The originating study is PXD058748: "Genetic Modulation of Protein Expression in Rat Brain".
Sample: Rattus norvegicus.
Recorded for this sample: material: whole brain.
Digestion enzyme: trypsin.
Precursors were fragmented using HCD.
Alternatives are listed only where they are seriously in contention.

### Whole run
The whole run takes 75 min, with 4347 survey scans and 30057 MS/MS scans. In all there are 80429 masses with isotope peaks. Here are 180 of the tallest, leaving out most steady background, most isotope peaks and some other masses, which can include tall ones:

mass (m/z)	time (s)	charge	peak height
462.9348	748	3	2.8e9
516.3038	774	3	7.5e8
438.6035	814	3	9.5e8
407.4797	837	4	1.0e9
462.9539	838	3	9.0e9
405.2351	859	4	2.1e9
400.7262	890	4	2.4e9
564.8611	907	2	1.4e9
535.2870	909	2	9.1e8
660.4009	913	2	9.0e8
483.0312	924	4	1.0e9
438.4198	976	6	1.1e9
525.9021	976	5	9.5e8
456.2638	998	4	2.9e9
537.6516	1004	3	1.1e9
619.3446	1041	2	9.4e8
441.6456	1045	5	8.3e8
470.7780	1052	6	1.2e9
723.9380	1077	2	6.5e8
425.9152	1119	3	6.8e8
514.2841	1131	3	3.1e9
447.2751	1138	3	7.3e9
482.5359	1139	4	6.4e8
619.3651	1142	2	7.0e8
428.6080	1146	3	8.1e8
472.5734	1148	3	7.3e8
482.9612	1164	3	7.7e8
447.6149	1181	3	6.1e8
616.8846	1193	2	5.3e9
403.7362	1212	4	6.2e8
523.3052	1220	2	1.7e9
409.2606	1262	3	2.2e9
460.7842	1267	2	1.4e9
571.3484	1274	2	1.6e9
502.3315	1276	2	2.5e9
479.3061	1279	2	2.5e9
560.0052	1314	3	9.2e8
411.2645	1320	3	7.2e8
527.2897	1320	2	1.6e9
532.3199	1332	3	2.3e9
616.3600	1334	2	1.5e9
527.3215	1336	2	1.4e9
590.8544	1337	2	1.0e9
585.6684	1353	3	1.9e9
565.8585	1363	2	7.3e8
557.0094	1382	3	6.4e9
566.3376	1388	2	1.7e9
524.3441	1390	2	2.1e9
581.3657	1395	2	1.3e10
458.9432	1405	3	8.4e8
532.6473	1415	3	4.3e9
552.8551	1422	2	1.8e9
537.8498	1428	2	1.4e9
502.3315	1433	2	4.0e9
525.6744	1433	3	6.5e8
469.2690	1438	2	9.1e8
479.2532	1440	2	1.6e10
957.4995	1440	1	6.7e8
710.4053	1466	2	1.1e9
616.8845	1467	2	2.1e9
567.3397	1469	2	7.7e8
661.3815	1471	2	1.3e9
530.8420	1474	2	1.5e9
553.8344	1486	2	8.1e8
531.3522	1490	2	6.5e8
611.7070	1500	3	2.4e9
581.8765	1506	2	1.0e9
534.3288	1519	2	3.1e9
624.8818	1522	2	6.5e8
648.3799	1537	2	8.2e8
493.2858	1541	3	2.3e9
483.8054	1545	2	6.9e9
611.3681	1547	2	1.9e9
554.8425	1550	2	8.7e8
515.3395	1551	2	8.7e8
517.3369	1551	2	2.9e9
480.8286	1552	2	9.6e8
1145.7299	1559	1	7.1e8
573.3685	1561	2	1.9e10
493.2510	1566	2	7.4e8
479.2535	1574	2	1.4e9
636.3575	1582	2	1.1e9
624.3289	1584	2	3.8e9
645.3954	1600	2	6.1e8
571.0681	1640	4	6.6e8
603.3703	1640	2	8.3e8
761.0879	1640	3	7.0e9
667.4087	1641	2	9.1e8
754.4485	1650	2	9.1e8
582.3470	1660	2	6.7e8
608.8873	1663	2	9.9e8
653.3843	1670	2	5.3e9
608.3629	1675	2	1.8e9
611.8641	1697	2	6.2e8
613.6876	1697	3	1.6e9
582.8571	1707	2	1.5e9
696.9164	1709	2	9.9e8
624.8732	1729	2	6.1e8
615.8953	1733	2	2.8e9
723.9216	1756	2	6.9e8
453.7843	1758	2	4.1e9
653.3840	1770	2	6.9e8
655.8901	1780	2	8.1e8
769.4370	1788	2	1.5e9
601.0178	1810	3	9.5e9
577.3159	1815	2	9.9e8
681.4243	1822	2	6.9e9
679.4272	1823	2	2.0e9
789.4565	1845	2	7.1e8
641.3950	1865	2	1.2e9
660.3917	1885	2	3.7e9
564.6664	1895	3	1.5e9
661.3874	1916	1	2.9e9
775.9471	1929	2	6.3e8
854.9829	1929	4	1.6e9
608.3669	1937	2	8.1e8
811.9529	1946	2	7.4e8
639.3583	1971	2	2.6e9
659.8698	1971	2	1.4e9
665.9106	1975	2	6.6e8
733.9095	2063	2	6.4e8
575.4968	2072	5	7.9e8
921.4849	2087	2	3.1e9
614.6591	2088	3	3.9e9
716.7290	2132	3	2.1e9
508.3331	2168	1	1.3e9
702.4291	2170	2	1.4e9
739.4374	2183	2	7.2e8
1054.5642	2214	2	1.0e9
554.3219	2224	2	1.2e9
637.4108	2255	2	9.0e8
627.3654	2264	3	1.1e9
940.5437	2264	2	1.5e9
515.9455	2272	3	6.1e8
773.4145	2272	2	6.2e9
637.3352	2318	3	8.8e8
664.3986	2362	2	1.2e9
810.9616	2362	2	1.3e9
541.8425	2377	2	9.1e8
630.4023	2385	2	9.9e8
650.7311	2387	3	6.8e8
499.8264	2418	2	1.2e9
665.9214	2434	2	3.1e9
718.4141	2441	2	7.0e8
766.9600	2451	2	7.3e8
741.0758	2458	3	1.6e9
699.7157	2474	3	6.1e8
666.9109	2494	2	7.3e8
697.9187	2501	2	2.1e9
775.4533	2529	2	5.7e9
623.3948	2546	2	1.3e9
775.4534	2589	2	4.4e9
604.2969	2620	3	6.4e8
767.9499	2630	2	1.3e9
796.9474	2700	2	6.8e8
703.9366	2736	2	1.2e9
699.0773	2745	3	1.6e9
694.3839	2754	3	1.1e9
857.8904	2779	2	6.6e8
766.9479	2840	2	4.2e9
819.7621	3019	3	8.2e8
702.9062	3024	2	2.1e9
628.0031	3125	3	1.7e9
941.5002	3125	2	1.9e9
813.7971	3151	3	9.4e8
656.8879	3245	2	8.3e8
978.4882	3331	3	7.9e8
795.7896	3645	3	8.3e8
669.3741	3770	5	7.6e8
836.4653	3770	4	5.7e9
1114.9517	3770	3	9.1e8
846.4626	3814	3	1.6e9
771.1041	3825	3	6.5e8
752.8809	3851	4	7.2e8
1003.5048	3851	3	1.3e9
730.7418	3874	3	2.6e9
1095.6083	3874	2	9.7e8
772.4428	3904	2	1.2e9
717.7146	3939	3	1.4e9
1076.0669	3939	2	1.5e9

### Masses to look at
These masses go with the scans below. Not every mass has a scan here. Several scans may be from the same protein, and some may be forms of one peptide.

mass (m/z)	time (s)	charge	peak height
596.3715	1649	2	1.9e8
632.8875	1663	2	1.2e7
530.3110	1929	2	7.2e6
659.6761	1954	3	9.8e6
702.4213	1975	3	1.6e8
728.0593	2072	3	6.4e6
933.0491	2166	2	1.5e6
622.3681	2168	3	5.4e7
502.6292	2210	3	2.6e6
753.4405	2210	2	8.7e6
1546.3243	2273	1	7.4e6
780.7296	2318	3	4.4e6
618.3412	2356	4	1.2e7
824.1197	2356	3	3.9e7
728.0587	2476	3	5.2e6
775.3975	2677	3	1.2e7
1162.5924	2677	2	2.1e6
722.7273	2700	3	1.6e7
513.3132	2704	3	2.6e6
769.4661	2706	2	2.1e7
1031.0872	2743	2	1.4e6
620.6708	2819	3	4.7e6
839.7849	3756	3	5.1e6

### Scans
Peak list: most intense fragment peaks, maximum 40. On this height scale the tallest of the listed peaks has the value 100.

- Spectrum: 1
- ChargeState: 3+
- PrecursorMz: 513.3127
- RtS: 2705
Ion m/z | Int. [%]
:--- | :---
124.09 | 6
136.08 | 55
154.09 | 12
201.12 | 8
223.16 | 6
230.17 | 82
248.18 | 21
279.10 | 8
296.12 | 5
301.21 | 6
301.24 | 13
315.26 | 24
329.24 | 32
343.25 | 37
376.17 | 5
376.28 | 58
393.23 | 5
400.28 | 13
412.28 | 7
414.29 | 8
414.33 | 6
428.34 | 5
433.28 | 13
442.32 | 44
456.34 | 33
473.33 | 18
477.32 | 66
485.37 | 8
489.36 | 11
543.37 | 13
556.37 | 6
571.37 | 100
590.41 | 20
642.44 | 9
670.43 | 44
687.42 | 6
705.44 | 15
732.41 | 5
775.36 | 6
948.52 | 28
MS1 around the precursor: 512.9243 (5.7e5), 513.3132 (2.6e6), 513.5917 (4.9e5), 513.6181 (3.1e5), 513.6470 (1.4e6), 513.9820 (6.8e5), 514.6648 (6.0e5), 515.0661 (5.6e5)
Rank 1: (+229.16)-VIEVYDLTK(+229.16)
Reliability: very high
Also possible: -
Source protein: Phagosome assembly factor 1 (Phaf1, O08654)
Explained peaks:
376.28 y1
477.32 y2
590.41 y3
705.44 y4
329.24 b1
442.32 b2
571.37 b3
670.43 b4
948.52 b6
687.42 y4-H2O
301.24 a1
414.33 a2
543.37 a3
642.44 a4
279.10 int(YD)
136.08 imm. Y
230.17 whole tag

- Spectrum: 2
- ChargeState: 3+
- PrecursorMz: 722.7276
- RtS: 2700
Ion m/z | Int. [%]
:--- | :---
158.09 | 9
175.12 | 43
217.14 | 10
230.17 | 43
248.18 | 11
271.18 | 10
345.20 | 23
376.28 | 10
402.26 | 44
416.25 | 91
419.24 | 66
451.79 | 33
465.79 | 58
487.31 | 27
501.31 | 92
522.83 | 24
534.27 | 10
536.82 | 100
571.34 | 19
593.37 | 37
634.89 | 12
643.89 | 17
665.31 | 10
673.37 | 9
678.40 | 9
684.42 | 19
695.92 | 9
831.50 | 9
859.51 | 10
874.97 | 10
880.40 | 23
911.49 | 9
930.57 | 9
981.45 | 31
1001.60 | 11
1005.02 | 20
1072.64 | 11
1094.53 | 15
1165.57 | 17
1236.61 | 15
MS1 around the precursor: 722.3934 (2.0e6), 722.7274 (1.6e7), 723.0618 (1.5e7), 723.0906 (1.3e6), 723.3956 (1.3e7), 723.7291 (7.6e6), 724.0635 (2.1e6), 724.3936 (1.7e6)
Rank 1: (+229.16)-DK(+229.16)EVAALTSQMDMLR
Reliability: very high
Also possible: -
Source protein: CAP-Gly domain-containing linker protein 2 (Clip2, O55156)
Explained peaks:
175.12 y1
419.24 y3
534.27 y4
665.31 y5
880.40 y7
981.45 y8
1094.53 y9
1165.57 y10
1236.61 y11
911.49 y14++
345.20 b1
831.50 b3
416.25 b3++
930.57 b4
465.79 b4++
1001.60 b5
501.31 b5++
1072.64 b6
536.82 b6++
593.37 b7++
643.89 b8++
158.09 y1-NH3
271.18 y2-NH3
634.89 b8-H2O++
678.40 b9-H2O++
487.31 int(K(+229.16)E)
230.17 whole tag

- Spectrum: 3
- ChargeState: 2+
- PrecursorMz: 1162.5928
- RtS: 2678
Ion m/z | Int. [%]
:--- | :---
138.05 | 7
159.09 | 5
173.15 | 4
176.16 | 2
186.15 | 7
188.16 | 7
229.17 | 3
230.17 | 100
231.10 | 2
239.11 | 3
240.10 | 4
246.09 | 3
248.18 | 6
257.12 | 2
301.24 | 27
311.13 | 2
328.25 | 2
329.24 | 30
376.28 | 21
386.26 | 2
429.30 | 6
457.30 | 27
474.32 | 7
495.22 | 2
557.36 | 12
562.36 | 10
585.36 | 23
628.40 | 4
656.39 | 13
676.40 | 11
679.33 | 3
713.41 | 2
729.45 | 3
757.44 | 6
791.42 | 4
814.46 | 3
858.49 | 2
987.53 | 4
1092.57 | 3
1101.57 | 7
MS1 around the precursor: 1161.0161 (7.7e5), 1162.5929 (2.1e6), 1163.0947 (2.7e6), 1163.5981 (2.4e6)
Rank 1: (+229.16)-VQQATTENMGLMDNWK(+229.16)
Reliability: very high
Also possible: -
Source protein: CAP-Gly domain-containing linker protein 2 (Clip2, O55156)
Explained peaks:
376.28 y1
562.36 y2
676.40 y3
791.42 y4
1092.57 y7
329.24 b1
457.30 b2
585.36 b3
656.39 b4
757.44 b5
858.49 b6
987.53 b7
1101.57 b8
301.24 a1
429.30 a2
557.36 a3
628.40 a4
729.45 a5
231.10 int(TE)
246.09 int(NM)
257.12 int(QQ)
159.09 imm. W
230.17 whole tag

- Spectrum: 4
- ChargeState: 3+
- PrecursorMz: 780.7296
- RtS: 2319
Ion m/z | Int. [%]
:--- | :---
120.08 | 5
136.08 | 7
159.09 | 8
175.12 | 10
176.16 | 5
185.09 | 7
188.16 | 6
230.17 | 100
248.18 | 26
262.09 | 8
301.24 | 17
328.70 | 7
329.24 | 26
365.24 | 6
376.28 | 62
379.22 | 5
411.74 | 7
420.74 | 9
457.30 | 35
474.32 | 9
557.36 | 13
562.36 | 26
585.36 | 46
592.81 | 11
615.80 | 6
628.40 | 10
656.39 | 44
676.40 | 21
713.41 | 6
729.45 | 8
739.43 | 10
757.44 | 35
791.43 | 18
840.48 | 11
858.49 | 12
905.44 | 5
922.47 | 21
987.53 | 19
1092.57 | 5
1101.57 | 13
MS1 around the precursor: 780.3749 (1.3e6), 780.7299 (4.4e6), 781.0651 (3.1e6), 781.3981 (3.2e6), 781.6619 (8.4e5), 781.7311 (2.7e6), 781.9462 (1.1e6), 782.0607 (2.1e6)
Relative to scan 3, this peptide measures about 16.00 Da heavier. Recurring here: scan 3's b6, b7, b8, y1, y2, y3, y4 and y7.
Rank 1: (+229.16)-VQQATTENM(+15.99)GLMDNWK(+229.16)
Reliability: very high
Also possible: -
Source protein: CAP-Gly domain-containing linker protein 2 (Clip2, O55156)
Explained peaks:
376.28 y1
562.36 y2
676.40 y3
791.43 y4
922.47 y5
1092.57 y7
329.24 b1
457.30 b2
585.36 b3
656.39 b4
757.44 b5
858.49 b6
987.53 b7
1101.57 b8
905.44 y5-NH3
739.43 b5-H2O
840.48 b6-H2O
301.24 a1
557.36 a3
628.40 a4
729.45 a5
262.09 int(NM(+15.99))
159.09 imm. W
230.17 whole tag

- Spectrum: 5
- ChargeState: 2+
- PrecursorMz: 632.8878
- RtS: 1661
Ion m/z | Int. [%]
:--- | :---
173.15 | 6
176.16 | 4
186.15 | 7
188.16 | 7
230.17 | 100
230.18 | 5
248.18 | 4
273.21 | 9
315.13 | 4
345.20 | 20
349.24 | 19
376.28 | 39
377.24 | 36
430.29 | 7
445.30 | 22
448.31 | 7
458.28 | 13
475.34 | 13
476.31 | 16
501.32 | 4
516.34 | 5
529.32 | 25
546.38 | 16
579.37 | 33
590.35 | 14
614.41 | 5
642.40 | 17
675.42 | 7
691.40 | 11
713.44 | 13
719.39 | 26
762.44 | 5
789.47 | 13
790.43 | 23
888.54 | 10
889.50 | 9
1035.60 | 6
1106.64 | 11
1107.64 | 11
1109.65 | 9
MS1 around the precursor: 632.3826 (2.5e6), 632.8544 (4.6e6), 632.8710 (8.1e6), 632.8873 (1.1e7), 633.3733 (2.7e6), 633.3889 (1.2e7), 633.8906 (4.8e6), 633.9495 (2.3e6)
Rank 1: (+229.16)-FVNEAVK(+229.16)
Reliability: very high
Also possible: -
Source protein: Rho guanine nucleotide exchange factor 11 (Arhgef11, Q9ES67)
Explained peaks:
376.28 y1
475.34 y2
546.38 y3
675.42 y4
789.47 y5
888.54 y6
377.24 b1
476.31 b2
590.35 b3
719.39 b4
790.43 b5
889.50 b6
349.24 a1
448.31 a2
691.40 a4
762.44 a5
315.13 int(NEA)
230.17 whole tag

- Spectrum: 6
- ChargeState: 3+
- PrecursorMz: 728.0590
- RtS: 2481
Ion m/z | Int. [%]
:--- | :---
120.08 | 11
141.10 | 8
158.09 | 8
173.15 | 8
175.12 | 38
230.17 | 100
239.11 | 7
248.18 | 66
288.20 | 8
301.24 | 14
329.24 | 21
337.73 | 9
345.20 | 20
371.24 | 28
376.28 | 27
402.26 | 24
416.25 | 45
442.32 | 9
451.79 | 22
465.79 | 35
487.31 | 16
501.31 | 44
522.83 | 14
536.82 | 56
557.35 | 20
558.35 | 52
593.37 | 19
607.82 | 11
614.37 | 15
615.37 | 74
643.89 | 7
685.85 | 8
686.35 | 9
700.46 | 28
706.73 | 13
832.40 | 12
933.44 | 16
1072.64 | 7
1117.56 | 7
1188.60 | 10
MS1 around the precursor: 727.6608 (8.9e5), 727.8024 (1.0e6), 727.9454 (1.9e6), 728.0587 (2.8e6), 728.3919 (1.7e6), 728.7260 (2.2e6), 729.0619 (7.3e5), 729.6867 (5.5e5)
Compared with scan 2, this peptide measures about 15.99 Da heavier. Recurring here: that scan's b3++, b4++, b5++, b6, b6++, b7++, b8++ and y1.
Rank 1: (+229.16)-DK(+229.16)EVAALTSQM(+15.99)DMLR
Reliability: moderate
Also possible: (+229.16)-DK(+229.16)EVAALTSQMDM(+15.99)LR [very low]
The peaks do not settle the modification site.
Source protein: CAP-Gly domain-containing linker protein 2 (Clip2, O55156)
Explained peaks, taking the likeliest candidate:
175.12 y1
288.20 y2
345.20 b1
416.25 b3++
465.79 b4++
501.31 b5++
1072.64 b6
536.82 b6++
593.37 b7++
643.89 b8++
158.09 y1-NH3
832.40 y7-CH4SO
933.44 y8-CH4SO
1117.56 y10-CH4SO
1188.60 y11-CH4SO
706.73 p-CH4SO+++
230.17 whole tag

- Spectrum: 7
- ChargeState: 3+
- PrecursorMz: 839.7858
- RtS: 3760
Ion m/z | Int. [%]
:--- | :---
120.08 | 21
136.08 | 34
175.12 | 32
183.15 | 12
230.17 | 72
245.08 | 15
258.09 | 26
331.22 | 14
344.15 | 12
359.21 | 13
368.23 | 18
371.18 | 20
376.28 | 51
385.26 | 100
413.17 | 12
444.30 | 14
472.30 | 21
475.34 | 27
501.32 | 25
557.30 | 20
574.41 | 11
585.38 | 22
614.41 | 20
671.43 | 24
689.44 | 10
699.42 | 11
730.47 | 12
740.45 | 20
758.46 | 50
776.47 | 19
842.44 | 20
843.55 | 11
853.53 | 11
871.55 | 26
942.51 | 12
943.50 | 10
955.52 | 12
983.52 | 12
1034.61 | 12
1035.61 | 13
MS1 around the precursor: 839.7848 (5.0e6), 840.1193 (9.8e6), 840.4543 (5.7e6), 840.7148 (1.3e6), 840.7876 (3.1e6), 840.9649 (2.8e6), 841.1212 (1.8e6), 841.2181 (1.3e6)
Rank 1: (+229.16)-TLGLGSLYGENDLLGLDGDPLR
Reliability: very high
Also possible: -
Source protein: Rho guanine nucleotide exchange factor 11 (Arhgef11, Q9ES67)
Explained peaks:
175.12 y1
385.26 y3
557.30 y5
842.44 y8
955.52 y9
331.22 b1
444.30 b2
501.32 b3
614.41 b4
671.43 b5
758.46 b6
871.55 b7
1034.61 b8
368.23 y3-NH3
740.45 b6-H2O
853.53 b7-H2O
730.47 a6
843.55 a7
136.08 imm. Y
230.17 whole tag
1035.61 b8 iso1

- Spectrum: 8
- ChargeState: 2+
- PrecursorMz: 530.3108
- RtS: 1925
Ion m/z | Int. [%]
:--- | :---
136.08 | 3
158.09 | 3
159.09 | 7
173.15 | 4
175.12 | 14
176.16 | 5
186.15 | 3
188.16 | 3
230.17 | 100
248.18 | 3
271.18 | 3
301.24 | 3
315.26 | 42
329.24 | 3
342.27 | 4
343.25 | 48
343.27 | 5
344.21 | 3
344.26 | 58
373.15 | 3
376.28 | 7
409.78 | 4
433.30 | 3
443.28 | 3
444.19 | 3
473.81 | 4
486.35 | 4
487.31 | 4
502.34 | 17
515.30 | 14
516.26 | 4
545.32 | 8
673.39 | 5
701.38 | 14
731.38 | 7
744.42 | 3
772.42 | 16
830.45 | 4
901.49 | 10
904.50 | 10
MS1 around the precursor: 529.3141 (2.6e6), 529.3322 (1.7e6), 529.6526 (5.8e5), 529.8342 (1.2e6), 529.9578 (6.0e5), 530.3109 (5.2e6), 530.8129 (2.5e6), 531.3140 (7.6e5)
Rank 1: (+229.16)-VGEWAIR
Reliability: very high
Also possible: -
Source protein: P-type phospholipid transporter (Abca1, A0A8I5ZLK5)
Explained peaks:
175.12 y1
545.32 y4
731.38 y6
329.24 b1
515.30 b3
701.38 b4
772.42 b5
158.09 y1-NH3
271.18 y2-NH3
301.24 a1
487.31 a3
673.39 a4
744.42 a5
373.15 int(GEW)
444.19 int(GEWA)
159.09 imm. W
230.17 whole tag

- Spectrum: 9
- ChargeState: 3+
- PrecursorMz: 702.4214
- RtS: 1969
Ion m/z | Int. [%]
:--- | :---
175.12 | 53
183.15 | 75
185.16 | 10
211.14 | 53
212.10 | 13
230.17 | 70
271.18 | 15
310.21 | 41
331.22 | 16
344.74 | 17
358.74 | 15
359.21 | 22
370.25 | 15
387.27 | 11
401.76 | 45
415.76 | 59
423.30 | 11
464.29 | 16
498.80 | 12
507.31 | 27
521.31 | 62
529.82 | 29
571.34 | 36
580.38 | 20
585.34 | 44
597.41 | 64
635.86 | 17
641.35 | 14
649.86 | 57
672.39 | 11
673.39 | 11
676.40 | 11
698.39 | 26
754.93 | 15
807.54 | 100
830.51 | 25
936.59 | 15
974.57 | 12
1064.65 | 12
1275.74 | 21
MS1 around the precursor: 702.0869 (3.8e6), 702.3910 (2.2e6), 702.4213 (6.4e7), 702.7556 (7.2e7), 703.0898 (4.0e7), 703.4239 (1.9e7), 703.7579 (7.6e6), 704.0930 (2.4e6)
Rank 1: (+229.16)-EK(+229.16)NPNQEPIPIVLR
Reliability: very high
Also possible: -
Source protein: Rho GTPase activating protein 1 (Arhgap1, A0A0G2JYR5)
Explained peaks:
175.12 y1
387.27 y3
597.41 y5
807.54 y7
936.59 y8
1064.65 y9
1275.74 y11
359.21 b1
358.74 b2++
830.51 b3
415.76 b3++
464.29 b4++
521.31 b5++
585.34 b6++
649.86 b7++
698.39 b8++
754.93 b9++
271.18 y2-NH3
370.25 y3-NH3
580.38 y5-NH3
641.35 b7-NH3++
331.22 a1
183.15 int(PI-CO)
211.14 int(PI)
212.10 int(NP)
310.21 int(PIV)
423.30 int(IPIV)
230.17 whole tag

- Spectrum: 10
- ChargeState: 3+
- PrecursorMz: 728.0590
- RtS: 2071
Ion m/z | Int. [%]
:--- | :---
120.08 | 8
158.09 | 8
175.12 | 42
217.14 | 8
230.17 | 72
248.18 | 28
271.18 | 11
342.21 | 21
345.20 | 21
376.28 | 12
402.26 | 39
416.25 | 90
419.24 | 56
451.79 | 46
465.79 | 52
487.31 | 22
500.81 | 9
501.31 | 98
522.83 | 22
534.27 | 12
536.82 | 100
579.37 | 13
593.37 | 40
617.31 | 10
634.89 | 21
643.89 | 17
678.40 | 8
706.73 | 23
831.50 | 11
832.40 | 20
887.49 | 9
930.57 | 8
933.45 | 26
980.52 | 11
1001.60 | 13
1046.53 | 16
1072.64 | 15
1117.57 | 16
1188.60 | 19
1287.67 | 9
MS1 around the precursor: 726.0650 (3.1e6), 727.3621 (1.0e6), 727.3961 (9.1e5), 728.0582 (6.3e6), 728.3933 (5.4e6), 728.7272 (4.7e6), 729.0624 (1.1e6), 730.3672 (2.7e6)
Against scan 2, this peptide measures about 15.99 Da heavier. Shared peaks include scan 2's b5++, b6, b6++, b7++, b8++, y1, y3 and y4.
Rank 1: (+229.16)-DK(+229.16)EVAALTSQM(+15.99)DMLR
Reliability: very high
Also possible: -
Source protein: CAP-Gly domain-containing linker protein 2 (Clip2, O55156)
Explained peaks:
175.12 y1
419.24 y3
534.27 y4
345.20 b1
831.50 b3
416.25 b3++
930.57 b4
465.79 b4++
1001.60 b5
501.31 b5++
1072.64 b6
536.82 b6++
593.37 b7++
643.89 b8++
158.09 y1-NH3
271.18 y2-NH3
617.31 y5-CH4SO
832.40 y7-CH4SO
933.45 y8-CH4SO
1046.53 y9-CH4SO
1117.57 y10-CH4SO
1188.60 y11-CH4SO
1287.67 y12-CH4SO
634.89 b8-H2O++
678.40 b9-H2O++
706.73 p-CH4SO+++
487.31 int(K(+229.16)E)
230.17 whole tag

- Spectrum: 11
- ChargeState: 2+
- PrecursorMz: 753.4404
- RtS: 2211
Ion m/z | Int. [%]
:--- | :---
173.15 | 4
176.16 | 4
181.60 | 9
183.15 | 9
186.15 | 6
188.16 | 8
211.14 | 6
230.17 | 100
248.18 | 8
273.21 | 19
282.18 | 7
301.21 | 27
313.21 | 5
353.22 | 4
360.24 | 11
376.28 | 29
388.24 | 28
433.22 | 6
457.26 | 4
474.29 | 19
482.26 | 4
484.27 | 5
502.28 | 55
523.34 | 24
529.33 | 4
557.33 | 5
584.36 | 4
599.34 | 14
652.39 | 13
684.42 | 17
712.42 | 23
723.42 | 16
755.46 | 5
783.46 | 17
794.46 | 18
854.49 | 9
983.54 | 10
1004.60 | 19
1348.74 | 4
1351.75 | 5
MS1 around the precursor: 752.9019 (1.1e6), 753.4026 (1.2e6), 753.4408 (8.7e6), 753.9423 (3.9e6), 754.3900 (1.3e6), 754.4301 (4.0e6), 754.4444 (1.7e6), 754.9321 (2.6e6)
Rank 1: (+229.16)-ASNPLAAEFK(+229.16)
Reliability: very high
Also possible: -
Source protein: Rho guanine nucleotide exchange factor 11 (Arhgef11, Q9ES67)
Explained peaks:
376.28 y1
523.34 y2
652.39 y3
723.42 y4
794.46 y5
1004.60 y7
301.21 b1
388.24 b2
502.28 b3
599.34 b4
712.42 b5
783.46 b6
854.49 b7
983.54 b8
484.27 b3-H2O
273.21 a1
360.24 a2
474.29 a3
684.42 a5
755.46 a6
183.15 int(PL-CO)
211.14 int(PL)
282.18 int(PLA)
353.22 int(PLAA)
482.26 int(PLAAE)
230.17 whole tag

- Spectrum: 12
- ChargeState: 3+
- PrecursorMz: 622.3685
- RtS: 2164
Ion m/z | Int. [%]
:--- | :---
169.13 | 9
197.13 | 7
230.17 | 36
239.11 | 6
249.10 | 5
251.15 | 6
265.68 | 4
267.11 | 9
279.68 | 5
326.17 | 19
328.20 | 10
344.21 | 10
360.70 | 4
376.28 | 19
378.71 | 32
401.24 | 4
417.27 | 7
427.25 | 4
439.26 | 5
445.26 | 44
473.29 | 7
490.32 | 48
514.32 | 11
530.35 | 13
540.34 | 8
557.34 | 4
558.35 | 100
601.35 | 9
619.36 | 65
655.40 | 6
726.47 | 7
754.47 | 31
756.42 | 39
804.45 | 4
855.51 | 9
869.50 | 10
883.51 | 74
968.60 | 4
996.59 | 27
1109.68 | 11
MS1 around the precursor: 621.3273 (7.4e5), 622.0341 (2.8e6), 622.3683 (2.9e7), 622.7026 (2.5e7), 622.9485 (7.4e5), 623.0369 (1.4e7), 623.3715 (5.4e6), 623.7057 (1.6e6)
Rank 1: (+229.16)-NTLPVELLHENK(+229.16)
Reliability: very high
Also possible: -
Source protein: Reticulon-3 (Rtn3, Q6RJR6)
Explained peaks:
376.28 y1
490.32 y2
619.36 y3
756.42 y4
378.71 y4++
869.50 y5
344.21 b1
445.26 b2
558.35 b3
655.40 b4
754.47 b5
883.51 b6
996.59 b7
1109.68 b8
473.29 y2-NH3
601.35 y3-H2O
427.25 b2-H2O
540.34 b3-H2O
417.27 a2
530.35 a3
726.47 a5
855.51 a6
968.60 a7
169.13 int(PV-CO)
197.13 int(PV)
239.11 int(HE-CO)
249.10 int(HE-H2O)
251.15 int(LH)
267.11 int(HE)
326.17 int(PVE)
439.26 int(LPVE)
230.17 whole tag

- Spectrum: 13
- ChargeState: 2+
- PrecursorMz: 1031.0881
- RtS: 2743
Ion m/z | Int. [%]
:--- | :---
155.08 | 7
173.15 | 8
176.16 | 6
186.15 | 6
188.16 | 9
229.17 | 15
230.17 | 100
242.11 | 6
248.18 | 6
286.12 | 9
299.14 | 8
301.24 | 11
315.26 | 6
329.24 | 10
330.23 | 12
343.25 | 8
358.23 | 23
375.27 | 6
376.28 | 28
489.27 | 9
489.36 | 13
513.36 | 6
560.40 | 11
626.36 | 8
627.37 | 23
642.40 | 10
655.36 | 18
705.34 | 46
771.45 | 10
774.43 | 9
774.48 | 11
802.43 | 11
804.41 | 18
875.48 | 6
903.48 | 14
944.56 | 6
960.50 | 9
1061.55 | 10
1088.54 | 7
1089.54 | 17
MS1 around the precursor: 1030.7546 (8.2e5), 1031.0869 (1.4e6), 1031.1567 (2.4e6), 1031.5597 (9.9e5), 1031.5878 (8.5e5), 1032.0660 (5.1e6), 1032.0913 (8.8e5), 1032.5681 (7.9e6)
Rank 1: (+229.16)-QMTDVVLTPATDALK(+229.16)
Reliability: very high
Also possible: -
Source protein: Nuclear pore complex protein Nup93 (Nup93, Q66HC5)
Explained peaks:
376.28 y1
489.36 y2
560.40 y3
944.56 y7
358.23 b1
489.27 b2
705.34 b4
804.41 b5
903.48 b6
330.23 a1
875.48 a6
230.17 whole tag

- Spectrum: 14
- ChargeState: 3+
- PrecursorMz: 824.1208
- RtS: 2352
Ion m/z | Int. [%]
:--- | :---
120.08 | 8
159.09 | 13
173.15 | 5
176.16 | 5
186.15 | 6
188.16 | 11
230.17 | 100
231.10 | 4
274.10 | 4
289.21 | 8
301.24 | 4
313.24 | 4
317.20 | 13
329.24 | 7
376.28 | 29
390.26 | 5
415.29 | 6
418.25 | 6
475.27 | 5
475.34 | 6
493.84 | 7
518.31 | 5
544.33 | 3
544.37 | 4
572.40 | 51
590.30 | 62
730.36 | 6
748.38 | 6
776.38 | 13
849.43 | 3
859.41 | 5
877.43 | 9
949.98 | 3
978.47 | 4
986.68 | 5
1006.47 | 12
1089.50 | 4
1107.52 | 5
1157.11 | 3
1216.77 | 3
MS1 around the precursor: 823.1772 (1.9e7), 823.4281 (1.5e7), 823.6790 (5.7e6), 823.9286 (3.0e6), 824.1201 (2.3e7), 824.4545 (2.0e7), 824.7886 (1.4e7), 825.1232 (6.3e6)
Rank 1: (+229.16)-STGDWTETFTEGK(+229.16)PVK(+229.16)
Reliability: very high
Also possible: -
Source protein: Reticulon-3 (Rtn3, Q6RJR6)
Explained peaks:
376.28 y1
475.34 y2
572.40 y3
986.68 y5
493.84 y5++
1216.77 y7
317.20 b1
418.25 b2
475.27 b3
590.30 b4
776.38 b5
877.43 b6
1006.47 b7
1107.52 b8
949.98 b13++
859.41 b6-H2O
1089.50 b8-H2O
289.21 a1
390.26 a2
748.38 a5
849.43 a6
978.47 a7
231.10 int(TE)
274.10 int(TGD)
415.29 int(GK(+229.16))
544.33 int(EGK(+229.16))
120.08 imm. F
159.09 imm. W
230.17 whole tag

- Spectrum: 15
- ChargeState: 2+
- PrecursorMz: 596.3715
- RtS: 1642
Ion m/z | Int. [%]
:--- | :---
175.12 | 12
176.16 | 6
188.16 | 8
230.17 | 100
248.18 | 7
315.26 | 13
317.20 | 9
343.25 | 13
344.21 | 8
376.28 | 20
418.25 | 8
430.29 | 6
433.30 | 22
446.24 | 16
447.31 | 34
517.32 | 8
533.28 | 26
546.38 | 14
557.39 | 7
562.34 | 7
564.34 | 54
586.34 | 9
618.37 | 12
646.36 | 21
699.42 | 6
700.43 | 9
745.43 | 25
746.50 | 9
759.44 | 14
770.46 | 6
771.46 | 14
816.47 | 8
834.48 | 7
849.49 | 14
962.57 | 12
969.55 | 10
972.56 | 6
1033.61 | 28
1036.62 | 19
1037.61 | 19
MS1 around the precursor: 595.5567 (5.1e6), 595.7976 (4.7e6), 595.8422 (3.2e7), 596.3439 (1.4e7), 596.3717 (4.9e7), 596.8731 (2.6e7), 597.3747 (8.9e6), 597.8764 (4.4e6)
Rank 1: (+229.16)-SESLLGK(+229.16)
Reliability: very high
Also possible: -
Source protein: Reticulon-3 (Rtn3, Q6RJR6)
Explained peaks:
376.28 y1
433.30 y2
546.38 y3
746.50 y5
317.20 b1
446.24 b2
533.28 b3
646.36 b4
759.44 b5
816.47 b6
418.25 a2
618.37 a4
230.17 whole tag

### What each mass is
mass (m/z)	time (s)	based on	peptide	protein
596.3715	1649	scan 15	(+229.16)-SESLLGK(+229.16)	Rtn3
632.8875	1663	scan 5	(+229.16)-FVNEAVK(+229.16)	Arhgef11
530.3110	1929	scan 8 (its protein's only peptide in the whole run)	(+229.16)-VGEWAIR	Abca1 (rests on one peptide)
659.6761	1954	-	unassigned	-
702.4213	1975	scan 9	(+229.16)-EK(+229.16)NPNQEPIPIVLR	Arhgap1
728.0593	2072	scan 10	(+229.16)-DK(+229.16)EVAALTSQM(+15.99)DMLR	Clip2
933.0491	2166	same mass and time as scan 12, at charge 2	(+229.16)-NTLPVELLHENK(+229.16)	Rtn3
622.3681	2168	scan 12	(+229.16)-NTLPVELLHENK(+229.16)	Rtn3
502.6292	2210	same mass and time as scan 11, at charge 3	(+229.16)-ASNPLAAEFK(+229.16)	Arhgef11
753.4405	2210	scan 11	(+229.16)-ASNPLAAEFK(+229.16)	Arhgef11
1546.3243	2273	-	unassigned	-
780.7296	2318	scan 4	(+229.16)-VQQATTENM(+15.99)GLMDNWK(+229.16)	Clip2
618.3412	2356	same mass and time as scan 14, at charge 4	(+229.16)-STGDWTETFTEGK(+229.16)PVK(+229.16)	Rtn3
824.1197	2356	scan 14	(+229.16)-STGDWTETFTEGK(+229.16)PVK(+229.16)	Rtn3
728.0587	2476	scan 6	(+229.16)-DK(+229.16)EVAALTSQM(+15.99)DMLR (site uncertain)	Clip2
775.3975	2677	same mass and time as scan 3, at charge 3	(+229.16)-VQQATTENMGLMDNWK(+229.16)	Clip2
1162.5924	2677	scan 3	(+229.16)-VQQATTENMGLMDNWK(+229.16)	Clip2
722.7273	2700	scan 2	(+229.16)-DK(+229.16)EVAALTSQMDMLR	Clip2
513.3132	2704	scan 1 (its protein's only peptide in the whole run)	(+229.16)-VIEVYDLTK(+229.16)	Phaf1 (rests on one peptide)
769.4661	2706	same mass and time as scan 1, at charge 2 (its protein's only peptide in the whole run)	(+229.16)-VIEVYDLTK(+229.16)	Phaf1 (rests on one peptide)
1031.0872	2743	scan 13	(+229.16)-QMTDVVLTPATDALK(+229.16)	Nup93
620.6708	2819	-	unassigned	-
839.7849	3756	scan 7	(+229.16)-TLGLGSLYGENDLLGLDGDPLR	Arhgef11

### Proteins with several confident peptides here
- Scans 2, 3, 4, 6 and 10: 2 peptides of CAP-Gly domain-containing linker protein 2 (Clip2, O55156). These scans cover residues 600-615 and 836-850 of its 1046 residues.
- Scans 5, 7 and 11: 3 peptides of Rho guanine nucleotide exchange factor 11 (Arhgef11, Q9ES67). These scans cover residues 441-462, 927-933 and 956-965 of its 1527 residues.
- Scans 12, 14 and 15: 3 peptides of Reticulon-3 (Rtn3, Q6RJR6). These scans cover residues 366-381, 561-567 and 613-624 of its 940 residues.